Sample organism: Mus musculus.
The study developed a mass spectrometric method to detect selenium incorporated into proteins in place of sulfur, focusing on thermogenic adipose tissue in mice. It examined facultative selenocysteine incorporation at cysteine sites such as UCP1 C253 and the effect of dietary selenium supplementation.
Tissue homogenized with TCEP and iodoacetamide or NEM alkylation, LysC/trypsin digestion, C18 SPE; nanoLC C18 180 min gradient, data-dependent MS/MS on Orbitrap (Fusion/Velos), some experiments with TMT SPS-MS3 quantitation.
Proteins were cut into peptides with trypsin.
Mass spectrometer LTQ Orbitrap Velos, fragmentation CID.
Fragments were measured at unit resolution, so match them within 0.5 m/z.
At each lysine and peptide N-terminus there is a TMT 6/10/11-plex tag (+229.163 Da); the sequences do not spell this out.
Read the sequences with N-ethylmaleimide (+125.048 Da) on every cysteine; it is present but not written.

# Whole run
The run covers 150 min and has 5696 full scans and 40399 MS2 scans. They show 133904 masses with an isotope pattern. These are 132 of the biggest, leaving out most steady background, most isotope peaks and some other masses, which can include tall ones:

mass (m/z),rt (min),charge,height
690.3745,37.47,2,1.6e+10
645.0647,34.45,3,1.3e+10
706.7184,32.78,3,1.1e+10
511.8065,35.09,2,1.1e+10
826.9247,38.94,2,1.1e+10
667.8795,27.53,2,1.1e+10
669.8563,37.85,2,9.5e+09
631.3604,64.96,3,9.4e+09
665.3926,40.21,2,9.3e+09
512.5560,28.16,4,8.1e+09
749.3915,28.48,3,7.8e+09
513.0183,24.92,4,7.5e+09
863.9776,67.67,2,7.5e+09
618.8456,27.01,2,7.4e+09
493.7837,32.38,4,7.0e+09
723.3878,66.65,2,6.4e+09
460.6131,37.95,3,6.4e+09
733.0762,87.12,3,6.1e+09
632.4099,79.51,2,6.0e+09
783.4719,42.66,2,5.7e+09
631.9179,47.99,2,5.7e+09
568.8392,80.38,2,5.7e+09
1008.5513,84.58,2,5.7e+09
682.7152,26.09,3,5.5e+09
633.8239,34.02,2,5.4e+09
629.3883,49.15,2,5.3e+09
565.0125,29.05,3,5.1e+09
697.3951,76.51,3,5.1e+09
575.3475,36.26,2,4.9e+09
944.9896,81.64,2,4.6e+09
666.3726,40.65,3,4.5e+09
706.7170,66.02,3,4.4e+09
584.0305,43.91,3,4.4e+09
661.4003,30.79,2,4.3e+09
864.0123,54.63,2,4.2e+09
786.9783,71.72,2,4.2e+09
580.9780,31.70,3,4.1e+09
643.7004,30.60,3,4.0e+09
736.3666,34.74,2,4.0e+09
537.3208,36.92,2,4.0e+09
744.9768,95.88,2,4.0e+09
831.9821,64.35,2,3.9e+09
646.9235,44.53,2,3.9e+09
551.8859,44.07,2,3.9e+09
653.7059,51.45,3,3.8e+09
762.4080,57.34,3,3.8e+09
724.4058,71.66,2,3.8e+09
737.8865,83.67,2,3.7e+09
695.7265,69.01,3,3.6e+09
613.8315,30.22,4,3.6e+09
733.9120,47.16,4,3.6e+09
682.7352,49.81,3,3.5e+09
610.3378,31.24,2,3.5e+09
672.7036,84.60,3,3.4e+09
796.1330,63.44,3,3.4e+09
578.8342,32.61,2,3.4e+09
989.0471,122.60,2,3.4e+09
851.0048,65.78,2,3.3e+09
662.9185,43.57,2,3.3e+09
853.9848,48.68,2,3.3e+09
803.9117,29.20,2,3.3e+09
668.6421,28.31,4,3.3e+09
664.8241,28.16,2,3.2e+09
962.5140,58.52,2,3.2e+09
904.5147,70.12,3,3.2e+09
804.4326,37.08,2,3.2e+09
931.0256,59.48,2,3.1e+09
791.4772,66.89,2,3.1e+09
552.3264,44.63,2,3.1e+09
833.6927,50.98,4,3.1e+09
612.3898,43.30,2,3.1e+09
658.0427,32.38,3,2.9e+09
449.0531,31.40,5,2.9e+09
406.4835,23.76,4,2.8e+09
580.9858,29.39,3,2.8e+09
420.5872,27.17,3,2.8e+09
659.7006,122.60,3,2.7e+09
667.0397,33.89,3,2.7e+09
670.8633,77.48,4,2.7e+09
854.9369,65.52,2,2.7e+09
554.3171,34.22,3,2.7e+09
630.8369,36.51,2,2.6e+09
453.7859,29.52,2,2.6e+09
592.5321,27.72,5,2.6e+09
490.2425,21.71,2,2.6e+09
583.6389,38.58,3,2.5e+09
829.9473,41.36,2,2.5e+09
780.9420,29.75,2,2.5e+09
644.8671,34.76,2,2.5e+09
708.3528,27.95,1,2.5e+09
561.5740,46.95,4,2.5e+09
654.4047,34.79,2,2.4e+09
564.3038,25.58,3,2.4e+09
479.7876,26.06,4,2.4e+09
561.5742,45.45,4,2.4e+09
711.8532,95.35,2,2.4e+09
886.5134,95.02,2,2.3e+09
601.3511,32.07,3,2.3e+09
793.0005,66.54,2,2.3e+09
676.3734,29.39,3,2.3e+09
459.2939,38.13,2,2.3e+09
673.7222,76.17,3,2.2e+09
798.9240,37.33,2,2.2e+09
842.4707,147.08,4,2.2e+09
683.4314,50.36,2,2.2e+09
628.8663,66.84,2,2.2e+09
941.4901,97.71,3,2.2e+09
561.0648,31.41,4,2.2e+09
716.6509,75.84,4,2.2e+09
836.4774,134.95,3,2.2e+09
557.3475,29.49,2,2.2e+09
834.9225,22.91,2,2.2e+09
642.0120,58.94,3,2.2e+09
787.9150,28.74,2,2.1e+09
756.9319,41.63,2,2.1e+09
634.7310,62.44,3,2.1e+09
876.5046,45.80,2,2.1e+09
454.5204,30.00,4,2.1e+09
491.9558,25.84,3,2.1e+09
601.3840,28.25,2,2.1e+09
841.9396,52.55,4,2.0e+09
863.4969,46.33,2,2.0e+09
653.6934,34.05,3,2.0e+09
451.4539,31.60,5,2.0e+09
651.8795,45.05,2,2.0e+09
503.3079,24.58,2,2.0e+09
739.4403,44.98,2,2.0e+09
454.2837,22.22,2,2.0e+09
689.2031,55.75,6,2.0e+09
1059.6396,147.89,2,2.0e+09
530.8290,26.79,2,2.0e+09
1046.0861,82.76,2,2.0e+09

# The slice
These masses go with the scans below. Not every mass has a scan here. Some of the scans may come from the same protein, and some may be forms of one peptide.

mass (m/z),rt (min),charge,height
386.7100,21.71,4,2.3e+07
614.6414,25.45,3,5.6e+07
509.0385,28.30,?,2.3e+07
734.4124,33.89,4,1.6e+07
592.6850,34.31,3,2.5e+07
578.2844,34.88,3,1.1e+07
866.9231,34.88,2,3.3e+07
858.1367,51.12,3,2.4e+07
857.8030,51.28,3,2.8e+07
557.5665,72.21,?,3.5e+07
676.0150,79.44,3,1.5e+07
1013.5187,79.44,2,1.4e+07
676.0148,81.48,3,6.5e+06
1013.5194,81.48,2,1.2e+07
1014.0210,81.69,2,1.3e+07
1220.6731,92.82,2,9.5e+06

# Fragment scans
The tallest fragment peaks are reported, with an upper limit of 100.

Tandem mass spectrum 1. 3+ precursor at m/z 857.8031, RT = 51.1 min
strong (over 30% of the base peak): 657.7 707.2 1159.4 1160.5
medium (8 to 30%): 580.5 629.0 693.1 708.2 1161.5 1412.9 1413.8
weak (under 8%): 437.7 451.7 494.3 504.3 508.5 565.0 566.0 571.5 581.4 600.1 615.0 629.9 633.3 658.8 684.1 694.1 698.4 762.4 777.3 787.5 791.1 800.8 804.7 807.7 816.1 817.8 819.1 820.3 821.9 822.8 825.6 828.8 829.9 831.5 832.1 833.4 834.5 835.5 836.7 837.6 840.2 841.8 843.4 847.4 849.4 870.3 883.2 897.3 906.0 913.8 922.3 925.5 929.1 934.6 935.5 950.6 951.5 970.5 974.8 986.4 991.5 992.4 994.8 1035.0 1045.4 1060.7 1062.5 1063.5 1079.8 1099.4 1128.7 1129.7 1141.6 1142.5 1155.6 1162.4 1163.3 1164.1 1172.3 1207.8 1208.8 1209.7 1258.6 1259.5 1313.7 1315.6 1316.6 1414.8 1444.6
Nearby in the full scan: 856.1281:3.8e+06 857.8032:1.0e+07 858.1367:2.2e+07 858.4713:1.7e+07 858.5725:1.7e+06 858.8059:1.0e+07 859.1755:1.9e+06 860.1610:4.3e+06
Best hit: EKWLLQGVPAGTAEEEEAR (confident, 99%)
From: PALM2-AKAP2 fusion protein (Pakap, O54931)
Fragment ions:
| m/z | ion |
|---|---|
| 508.5 | b4++ |
| 565.0 | b5++ |
| 580.5 | y11++ |
| 629.0 | b6++ |
| 657.7 | b7++ |
| 707.2 | b8++ |
| 762.4 | y6 |
| 791.1 | b10++ |
| 833.4 | y7 |
| 834.5 | y7 M+1 |
| 835.5 | y16++ |
| 991.5 | y9 |
| 1062.5 | y10 |
| 1063.5 | y10 M+1 |
| 1128.7 | b5 |
| 1159.4 | y11 |
| 1160.5 | y11 M+1 |
| 1315.6 | y13 |
| 1316.6 | y13 M+1 |
| 1412.9 | b8 |
| 1413.8 | b8 M+1 |

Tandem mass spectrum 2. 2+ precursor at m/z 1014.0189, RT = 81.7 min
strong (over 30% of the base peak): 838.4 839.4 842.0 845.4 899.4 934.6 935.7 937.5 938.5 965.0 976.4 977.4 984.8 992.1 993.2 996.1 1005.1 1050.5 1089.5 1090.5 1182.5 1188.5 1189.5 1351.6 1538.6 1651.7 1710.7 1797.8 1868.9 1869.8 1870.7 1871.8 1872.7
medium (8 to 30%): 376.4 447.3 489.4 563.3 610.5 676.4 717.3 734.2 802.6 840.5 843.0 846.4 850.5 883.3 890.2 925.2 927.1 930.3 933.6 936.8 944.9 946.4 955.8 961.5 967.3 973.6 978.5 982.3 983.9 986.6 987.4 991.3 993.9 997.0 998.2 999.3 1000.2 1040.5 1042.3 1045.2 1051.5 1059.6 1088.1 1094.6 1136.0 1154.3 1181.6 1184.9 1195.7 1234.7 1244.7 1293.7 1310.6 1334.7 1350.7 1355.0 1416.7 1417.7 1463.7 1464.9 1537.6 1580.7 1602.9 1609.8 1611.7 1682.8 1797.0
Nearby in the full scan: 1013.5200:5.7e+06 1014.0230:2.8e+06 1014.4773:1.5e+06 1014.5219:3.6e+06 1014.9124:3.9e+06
Best hit: STACQMLVCYAK isolated at M+1 (tentative, 55%) / STACQ[Deamidated]MLVCYAK (tentative, 45%)
Either deamidation, or the instrument picked a heavier isotope.
From: Importin-5 (Ipo5, Q8BKC5)
Fragment ions, assuming the first:
| m/z | ion |
|---|---|
| 447.3 | y2 |
| 489.4 | b3 |
| 610.5 | y3 |
| 717.3 | b4 |
| 838.4 | y4 |
| 845.4 | b5 |
| 846.4 | b5 M+1 |
| 937.5 | y5 |
| 976.4 | b6 |
| 977.4 | b6 M+1 |
| 1050.5 | y6 |
| 1051.5 | y6 M+1 |
| 1089.5 | b7 |
| 1181.6 | y7 |
| 1188.5 | b8 |
| 1416.7 | b9 |
| 1417.7 | b9 M+1 |
| 1537.6 | y9 |

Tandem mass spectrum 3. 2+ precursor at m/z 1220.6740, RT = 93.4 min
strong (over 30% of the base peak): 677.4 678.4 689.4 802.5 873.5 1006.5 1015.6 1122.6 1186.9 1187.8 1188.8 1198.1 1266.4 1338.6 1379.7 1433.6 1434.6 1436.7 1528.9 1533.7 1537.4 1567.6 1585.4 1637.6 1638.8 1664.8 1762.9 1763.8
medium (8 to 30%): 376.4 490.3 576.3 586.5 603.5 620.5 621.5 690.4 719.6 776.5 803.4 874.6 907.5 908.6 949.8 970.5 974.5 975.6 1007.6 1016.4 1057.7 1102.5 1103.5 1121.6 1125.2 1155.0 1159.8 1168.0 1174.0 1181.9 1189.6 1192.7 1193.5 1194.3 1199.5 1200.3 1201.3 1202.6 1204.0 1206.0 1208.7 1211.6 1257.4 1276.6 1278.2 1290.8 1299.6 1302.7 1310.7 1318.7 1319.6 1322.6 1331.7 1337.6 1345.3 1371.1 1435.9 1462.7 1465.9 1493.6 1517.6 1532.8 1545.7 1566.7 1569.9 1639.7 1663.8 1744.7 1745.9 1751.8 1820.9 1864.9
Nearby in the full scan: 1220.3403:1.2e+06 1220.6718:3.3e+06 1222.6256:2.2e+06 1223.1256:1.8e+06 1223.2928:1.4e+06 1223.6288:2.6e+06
Best hit: STASLLATQESDVMVGPFK isolated at M+1 (confident, 99%)
From: PALM2-AKAP2 fusion protein (Pakap, O54931)
Fragment ions:
| m/z | ion |
|---|---|
| 576.3 | b4 |
| 620.5 | y3 |
| 677.4 | y4 |
| 678.4 | y4 M+1 |
| 689.4 | b5 |
| 690.4 | b5 M+1 |
| 776.5 | y5 |
| 802.5 | b6 |
| 803.4 | b6 M+1 |
| 873.5 | b7 |
| 874.6 | b7 M+1 |
| 907.5 | y6 |
| 974.5 | b8 |
| 1006.5 | y7 |
| 1007.6 | y7 M+1 |
| 1102.5 | b9 |
| 1103.5 | b9 M+1 |
| 1121.6 | y8 |
| 1208.7 | y9 |
| 1318.7 | b11 |
| 1319.6 | b11 M+1 |
| 1337.6 | y10 |
| 1433.6 | b12 |
| 1532.8 | b13 |
| 1566.7 | y12 |
| 1637.6 | y13 |
| 1663.8 | b14 |
| 1762.9 | b15 |

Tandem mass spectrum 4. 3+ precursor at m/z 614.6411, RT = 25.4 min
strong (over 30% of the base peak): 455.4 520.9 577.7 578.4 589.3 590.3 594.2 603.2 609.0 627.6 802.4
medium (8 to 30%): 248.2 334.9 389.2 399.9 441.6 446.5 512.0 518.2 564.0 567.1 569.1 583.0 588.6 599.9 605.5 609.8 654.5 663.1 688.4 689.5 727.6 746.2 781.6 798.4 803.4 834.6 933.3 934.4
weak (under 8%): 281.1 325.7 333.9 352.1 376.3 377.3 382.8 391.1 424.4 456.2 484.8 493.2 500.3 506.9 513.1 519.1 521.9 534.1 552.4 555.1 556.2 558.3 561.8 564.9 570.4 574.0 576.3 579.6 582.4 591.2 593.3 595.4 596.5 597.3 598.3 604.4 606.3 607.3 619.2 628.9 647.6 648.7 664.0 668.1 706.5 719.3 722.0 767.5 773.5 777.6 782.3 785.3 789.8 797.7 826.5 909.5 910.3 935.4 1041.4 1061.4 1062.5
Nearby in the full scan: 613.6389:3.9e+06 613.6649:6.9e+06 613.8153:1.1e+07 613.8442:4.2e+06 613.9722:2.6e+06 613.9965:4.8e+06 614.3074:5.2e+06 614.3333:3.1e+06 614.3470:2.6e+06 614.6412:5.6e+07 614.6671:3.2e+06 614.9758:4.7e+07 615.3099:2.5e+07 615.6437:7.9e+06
Best hit: DHAS[Formyl]IQMNVAEVDR (leaning, 80%)
From: Small ribosomal subunit protein eS21 (Rps21, Q9CQR2), if the peptide is right
Fragment ions:
| m/z | ion |
|---|---|
| 334.9 | b4++ |
| 389.2 | y3 |
| 455.4 | b6++ |
| 512.0 | b7-H2O++ |
| 518.2 | y4 |
| 519.1 | y4 M+1 |
| 520.9 | b7++ |
| 577.7 | b8++ |
| 589.3 | y5 |
| 627.6 | b9++ |
| 663.1 | b10++ |
| 688.4 | y6 |
| 689.5 | y6 M+1 |
| 727.6 | b11++ |
| 802.4 | y7 |
| 803.4 | y7 M+1 |
| 834.6 | b13++ |
| 909.5 | b6 |
| 910.3 | b6 M+1 |
| 933.3 | y8 |
| 1061.4 | y9 |

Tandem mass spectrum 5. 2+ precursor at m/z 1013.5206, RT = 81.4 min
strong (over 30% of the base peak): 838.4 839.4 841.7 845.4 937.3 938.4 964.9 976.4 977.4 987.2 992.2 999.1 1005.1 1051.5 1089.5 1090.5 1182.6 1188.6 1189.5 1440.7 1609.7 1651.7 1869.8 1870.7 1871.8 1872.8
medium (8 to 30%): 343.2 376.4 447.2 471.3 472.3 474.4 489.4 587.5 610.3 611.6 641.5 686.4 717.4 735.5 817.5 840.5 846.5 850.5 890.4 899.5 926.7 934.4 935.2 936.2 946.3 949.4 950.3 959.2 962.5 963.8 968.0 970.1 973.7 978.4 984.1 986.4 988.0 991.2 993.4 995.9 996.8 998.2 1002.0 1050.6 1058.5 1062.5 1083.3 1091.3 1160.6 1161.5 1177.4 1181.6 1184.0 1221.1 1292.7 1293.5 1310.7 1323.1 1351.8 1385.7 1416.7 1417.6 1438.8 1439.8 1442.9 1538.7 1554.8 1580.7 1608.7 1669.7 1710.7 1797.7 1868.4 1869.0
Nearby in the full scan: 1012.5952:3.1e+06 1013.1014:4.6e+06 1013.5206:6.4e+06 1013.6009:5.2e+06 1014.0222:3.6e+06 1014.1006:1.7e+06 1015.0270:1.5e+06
Best hit: STACQMLVCYAK (confident, 99%)
From: Importin-5 (Ipo5, Q8BKC5)
Fragment ions:
| m/z | ion |
|---|---|
| 376.4 | y1 |
| 447.2 | y2 |
| 471.3 | b3-H2O |
| 610.3 | y3 |
| 717.4 | b4 |
| 817.5 | a5 |
| 838.4 | y4 |
| 845.4 | b5 |
| 846.5 | b5 M+1 |
| 937.3 | y5 |
| 938.4 | y5 M+1 |
| 976.4 | b6 |
| 977.4 | b6 M+1 |
| 1050.6 | y6 |
| 1089.5 | b7 |
| 1181.6 | y7 |
| 1188.6 | b8 |
| 1416.7 | b9 |
| 1608.7 | y10 |

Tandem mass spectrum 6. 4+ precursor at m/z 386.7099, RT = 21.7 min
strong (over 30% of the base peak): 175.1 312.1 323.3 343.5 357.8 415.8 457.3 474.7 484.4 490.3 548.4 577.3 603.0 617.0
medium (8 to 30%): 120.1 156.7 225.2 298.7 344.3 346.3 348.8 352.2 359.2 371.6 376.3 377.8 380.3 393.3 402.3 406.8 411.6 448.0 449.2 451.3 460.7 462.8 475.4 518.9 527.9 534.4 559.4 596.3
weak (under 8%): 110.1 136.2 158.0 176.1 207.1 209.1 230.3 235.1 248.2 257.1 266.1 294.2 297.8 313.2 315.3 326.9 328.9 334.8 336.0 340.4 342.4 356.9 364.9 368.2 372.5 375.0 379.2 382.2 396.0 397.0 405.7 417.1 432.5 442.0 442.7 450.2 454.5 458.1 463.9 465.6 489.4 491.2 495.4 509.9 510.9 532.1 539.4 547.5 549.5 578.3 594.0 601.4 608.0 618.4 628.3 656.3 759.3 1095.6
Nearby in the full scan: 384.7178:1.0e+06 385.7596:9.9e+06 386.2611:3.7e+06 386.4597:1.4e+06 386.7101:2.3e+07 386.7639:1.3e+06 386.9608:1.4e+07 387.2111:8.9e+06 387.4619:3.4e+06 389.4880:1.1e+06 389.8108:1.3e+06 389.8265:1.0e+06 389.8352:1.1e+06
Best hit: IFSHAYFHHR (confident, 99%)
From: MOB-like protein phocein (Mob4, Q6PEB6)
Fragment ions:
| m/z | ion |
|---|---|
| 110.1 | imm. H |
| 120.1 | imm. F |
| 136.2 | imm. Y |
| 156.7 | y2++ |
| 158.0 | y1-NH3 |
| 175.1 | y1 |
| 225.2 | y3++ |
| 294.2 | y2-H2O |
| 298.7 | y4++ |
| 312.1 | y2 |
| 323.3 | y7+++ |
| 352.2 | y8+++ |
| 357.8 | b4++ |
| 380.3 | y5++ |
| 393.3 | b5++ |
| 411.6 | b8+++ |
| 415.8 | y6++ |
| 449.2 | y3 |
| 450.2 | y3 M+1 |
| 457.3 | b9+++ |
| 474.7 | b6++ |
| 484.4 | y7++ |
| 490.3 | b2 |
| 491.2 | b2 M+1 |
| 518.9 | y8-H2O++ |
| 527.9 | y8++ |
| 548.4 | b7++ |
| 559.4 | b3-H2O |
| 577.3 | b3 |
| 596.3 | y4 |
| 601.4 | y9++ |
| 617.0 | b8++ |
| 759.3 | y5 |
| 1095.6 | b7 |

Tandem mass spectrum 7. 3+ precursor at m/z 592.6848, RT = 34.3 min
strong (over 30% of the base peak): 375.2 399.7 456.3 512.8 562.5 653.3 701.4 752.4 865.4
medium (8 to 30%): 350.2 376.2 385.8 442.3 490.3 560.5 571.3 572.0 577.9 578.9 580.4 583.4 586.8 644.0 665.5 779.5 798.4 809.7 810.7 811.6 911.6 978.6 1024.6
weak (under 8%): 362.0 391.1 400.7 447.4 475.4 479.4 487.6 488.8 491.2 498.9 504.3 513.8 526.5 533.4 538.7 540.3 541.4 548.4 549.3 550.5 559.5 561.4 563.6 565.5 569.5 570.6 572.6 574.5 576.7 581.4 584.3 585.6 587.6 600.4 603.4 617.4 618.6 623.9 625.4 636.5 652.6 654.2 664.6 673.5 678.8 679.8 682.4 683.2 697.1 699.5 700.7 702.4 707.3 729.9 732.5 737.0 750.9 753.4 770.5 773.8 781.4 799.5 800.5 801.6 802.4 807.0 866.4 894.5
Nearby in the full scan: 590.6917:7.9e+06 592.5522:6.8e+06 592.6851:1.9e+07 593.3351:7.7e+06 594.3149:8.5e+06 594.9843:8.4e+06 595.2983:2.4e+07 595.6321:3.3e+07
Best hit: RGAQGVILVYDVTR (confident, 99%)
From: Ras-related protein Rab-18 (Rab18, P35293)
Fragment ions:
| m/z | ion |
|---|---|
| 350.2 | b5++ |
| 375.2 | y3 |
| 376.2 | y3 M+1 |
| 399.7 | b6++ |
| 456.3 | b7++ |
| 490.3 | y4 |
| 491.2 | y4 M+1 |
| 512.8 | b8++ |
| 562.5 | b9++ |
| 586.8 | prec-H2O+++ |
| 644.0 | b10++ |
| 653.3 | y5 |
| 654.2 | y5 M+1 |
| 699.5 | b5 |
| 701.4 | b11++ |
| 752.4 | y6 |
| 753.4 | y6 M+1 |
| 798.4 | b6 |
| 799.5 | b6 M+1 |
| 865.4 | y7 |
| 866.4 | y7 M+1 |
| 911.6 | b7 |
| 978.6 | y8 |
| 1024.6 | b8 |

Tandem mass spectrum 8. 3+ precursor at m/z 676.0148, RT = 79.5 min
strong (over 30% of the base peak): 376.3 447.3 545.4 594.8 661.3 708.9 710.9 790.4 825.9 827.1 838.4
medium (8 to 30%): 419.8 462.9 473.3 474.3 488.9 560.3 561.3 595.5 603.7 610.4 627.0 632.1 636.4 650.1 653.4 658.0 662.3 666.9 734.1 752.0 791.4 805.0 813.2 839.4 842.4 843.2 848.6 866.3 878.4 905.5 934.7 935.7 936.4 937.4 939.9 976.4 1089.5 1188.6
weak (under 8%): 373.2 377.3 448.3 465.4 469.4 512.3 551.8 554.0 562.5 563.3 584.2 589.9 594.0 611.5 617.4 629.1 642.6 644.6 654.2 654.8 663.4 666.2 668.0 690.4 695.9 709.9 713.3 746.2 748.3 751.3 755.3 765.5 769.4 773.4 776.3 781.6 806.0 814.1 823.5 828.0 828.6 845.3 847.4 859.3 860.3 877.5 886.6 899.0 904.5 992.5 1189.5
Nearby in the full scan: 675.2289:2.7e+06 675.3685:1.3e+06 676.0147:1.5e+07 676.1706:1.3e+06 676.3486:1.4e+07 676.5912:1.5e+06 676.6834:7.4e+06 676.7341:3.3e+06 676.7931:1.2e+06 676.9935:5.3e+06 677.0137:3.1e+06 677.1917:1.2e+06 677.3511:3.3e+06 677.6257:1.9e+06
Same neutral mass as scan 5, at another charge, but 2 min earlier. Shared peaks include that scan's b6, b7, b8, y1, y2, y3, y4 and y5.
Best hit: STACQMLVCYAK (confident, 99%)
From: Importin-5 (Ipo5, Q8BKC5)
Fragment ions:
| m/z | ion |
|---|---|
| 376.3 | y1 |
| 377.3 | y1 M+1 |
| 419.8 | y4++ |
| 447.3 | y2 |
| 448.3 | y2 M+1 |
| 488.9 | b6++ |
| 545.4 | b7++ |
| 594.8 | b8++ |
| 610.4 | y3 |
| 611.5 | y3 M+1 |
| 708.9 | b9++ |
| 769.4 | y9++ |
| 790.4 | b10++ |
| 805.0 | y10++ |
| 825.9 | b11++ |
| 838.4 | y4 |
| 839.4 | y4 M+1 |
| 845.3 | b5 |
| 937.4 | y5 |
| 976.4 | b6 |
| 1089.5 | b7 |
| 1188.6 | b8 |
| 1189.5 | b8 M+1 |

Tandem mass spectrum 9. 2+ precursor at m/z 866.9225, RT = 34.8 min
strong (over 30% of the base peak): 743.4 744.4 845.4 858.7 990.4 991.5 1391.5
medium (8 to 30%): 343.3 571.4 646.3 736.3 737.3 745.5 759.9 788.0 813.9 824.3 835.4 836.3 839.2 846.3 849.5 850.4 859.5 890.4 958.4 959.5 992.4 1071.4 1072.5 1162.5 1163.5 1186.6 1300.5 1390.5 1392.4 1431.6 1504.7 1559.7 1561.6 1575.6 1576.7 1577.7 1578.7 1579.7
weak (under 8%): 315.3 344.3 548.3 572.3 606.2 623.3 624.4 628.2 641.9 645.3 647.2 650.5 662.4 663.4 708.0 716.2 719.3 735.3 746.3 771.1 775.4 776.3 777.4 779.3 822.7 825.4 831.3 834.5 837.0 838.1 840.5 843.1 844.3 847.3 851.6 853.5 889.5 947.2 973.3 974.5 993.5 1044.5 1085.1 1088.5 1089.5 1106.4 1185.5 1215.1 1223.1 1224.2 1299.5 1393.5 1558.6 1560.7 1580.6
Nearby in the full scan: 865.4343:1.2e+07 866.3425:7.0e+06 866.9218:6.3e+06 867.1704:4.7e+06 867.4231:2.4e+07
Best hit: LCGDTNLNNMQR (confident, 99%)
From: Importin-5 (Ipo5, Q8BKC5)
Fragment ions:
| m/z | ion |
|---|---|
| 315.3 | a1 |
| 343.3 | b1 |
| 548.3 | y4 |
| 571.4 | b2 |
| 628.2 | b3 |
| 645.3 | y5-NH3 |
| 662.4 | y5 |
| 743.4 | b4 |
| 775.4 | y6 |
| 844.3 | b5 |
| 858.7 | prec-NH3++ |
| 889.5 | y7 |
| 958.4 | b6 |
| 990.4 | y8 |
| 1071.4 | b7 |
| 1088.5 | y9-NH3 |
| 1089.5 | y9-NH3 M+1 |
| 1162.5 | y10 |
| 1185.5 | b8 |
| 1299.5 | b9 |
| 1390.5 | y11 |
| 1558.6 | b11 |

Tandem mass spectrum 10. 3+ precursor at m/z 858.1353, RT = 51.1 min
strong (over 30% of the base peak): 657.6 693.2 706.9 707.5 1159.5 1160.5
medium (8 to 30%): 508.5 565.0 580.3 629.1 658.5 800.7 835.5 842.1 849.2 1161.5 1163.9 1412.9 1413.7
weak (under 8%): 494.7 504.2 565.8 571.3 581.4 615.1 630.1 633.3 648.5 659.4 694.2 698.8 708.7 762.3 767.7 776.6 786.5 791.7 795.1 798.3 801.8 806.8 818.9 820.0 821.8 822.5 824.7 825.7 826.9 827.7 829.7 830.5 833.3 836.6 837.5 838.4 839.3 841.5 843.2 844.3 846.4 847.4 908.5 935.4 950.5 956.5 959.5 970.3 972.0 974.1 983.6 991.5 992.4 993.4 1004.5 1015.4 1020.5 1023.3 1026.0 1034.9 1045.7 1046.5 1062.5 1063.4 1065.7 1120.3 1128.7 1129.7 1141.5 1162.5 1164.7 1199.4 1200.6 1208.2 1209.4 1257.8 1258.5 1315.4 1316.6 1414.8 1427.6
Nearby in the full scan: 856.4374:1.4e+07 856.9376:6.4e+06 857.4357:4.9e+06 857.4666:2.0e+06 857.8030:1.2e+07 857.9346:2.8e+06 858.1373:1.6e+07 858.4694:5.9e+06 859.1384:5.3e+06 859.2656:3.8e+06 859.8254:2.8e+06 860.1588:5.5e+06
Best hit: EKWLLQGVPAGTAEEEEAR isolated at M+1 (leaning, 80%) / EKWLLQ[Deamidated]GVPAGTAEEEEAR (doubtful, 20%)
Either deamidation, or the instrument picked a heavier isotope.
From: PALM2-AKAP2 fusion protein (Pakap, O54931)
Fragment ions, assuming the first:
| m/z | ion |
|---|---|
| 504.2 | y4 |
| 508.5 | b4++ |
| 565.0 | b5++ |
| 580.3 | y11++ |
| 629.1 | b6++ |
| 633.3 | y5 |
| 657.6 | b7++ |
| 706.9 | b8++ |
| 762.3 | y6 |
| 833.3 | y7 |
| 835.5 | y16++ |
| 991.5 | y9 |
| 992.4 | y9 M+1 |
| 1062.5 | y10 |
| 1063.4 | y10 M+1 |
| 1128.7 | b5 |
| 1129.7 | b5 M+1 |
| 1159.5 | y11 |
| 1160.5 | y11 M+1 |
| 1163.9 | b17++ |
| 1258.5 | y12 |
| 1412.9 | b8 |
| 1413.7 | b8 M+1 |

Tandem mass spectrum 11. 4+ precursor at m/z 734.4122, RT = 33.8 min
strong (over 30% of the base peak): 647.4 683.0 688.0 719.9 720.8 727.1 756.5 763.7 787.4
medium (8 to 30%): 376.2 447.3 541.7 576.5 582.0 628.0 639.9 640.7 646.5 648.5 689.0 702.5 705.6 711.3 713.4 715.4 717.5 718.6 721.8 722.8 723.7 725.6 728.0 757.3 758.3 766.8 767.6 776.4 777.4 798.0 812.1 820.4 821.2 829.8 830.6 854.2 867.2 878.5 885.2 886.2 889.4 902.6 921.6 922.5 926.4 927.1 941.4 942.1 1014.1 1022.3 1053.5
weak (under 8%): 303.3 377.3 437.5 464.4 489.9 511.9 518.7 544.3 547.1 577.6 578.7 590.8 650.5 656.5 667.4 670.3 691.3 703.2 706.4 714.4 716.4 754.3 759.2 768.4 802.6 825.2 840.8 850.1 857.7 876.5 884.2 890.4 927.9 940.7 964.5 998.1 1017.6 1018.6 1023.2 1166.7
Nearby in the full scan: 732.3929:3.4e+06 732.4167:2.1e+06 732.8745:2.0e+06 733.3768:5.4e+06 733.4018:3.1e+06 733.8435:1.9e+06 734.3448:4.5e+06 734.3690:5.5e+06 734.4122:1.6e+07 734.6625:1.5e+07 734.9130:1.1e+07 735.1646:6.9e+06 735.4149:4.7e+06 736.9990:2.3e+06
Best hit: GQEPDPSLLEQHKQLEAEAK (confident, 99%)
From: Pre-B-cell leukemia transcription factor-interacting protein 1 (Pbxip1, Q3TVI8)
Fragment ions:
| m/z | ion |
|---|---|
| 376.2 | y1 |
| 447.3 | y2 |
| 544.3 | b3 |
| 576.5 | y3 |
| 577.6 | y3 M+1 |
| 647.4 | y4 |
| 683.0 | b14+++ |
| 688.0 | y8++ |
| 720.8 | b15+++ |
| 727.1 | y15+++ |
| 756.5 | b5 or y9++ |
| 763.7 | b16+++ |
| 776.4 | y5 |
| 777.4 | y5 M+1 |
| 787.4 | b17+++ |
| 798.0 | y17+++ |
| 820.4 | y10++ |
| 885.2 | y11++ |
| 889.4 | y6 |
| 890.4 | y6 M+1 |
| 922.5 | b7-H2O |
| 941.4 | y12++ |
| 998.1 | y13++ |
| 1017.6 | y7 |
| 1053.5 | b8 |
| 1166.7 | b9 |

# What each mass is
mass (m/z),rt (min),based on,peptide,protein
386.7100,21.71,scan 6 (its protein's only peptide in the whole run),IFSHAYFHHR,Mob4 (rests on one peptide)
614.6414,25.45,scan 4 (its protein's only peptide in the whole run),DHAS[Formyl]IQMNVAEVDR (uncertain),"Rps21, if the peptide is right (rests on one peptide)"
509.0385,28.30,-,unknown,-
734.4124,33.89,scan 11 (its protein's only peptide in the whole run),GQEPDPSLLEQHKQLEAEAK,Pbxip1 (rests on one peptide)
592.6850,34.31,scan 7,RGAQGVILVYDVTR,Rab18
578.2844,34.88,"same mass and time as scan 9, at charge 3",LCGDTNLNNMQR,Ipo5
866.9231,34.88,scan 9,LCGDTNLNNMQR,Ipo5
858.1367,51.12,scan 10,EKWLLQGVPAGTAEEEEAR isolated at M+1 (uncertain),Pakap
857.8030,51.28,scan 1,EKWLLQGVPAGTAEEEEAR,Pakap
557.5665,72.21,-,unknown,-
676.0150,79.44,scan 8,STACQMLVCYAK,Ipo5
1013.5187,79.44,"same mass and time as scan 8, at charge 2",STACQMLVCYAK,Ipo5
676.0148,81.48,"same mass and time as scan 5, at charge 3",STACQMLVCYAK,Ipo5
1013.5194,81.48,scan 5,STACQMLVCYAK,Ipo5
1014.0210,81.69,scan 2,STACQMLVCYAK isolated at M+1 (uncertain),Ipo5
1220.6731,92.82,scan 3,STASLLATQESDVMVGPFK isolated at M+1,Pakap

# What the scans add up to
- Scans 1, 3 and 10: 2 peptides of PALM2-AKAP2 fusion protein (Pakap, O54931). These scans cover residues 48-66 and 908-926 of its 1089 residues.
- Scans 2, 5, 8 and 9: 2 peptides of Importin-5 (Ipo5, Q8BKC5). These scans cover residues 265-276 and 679-690 of its 1097 residues.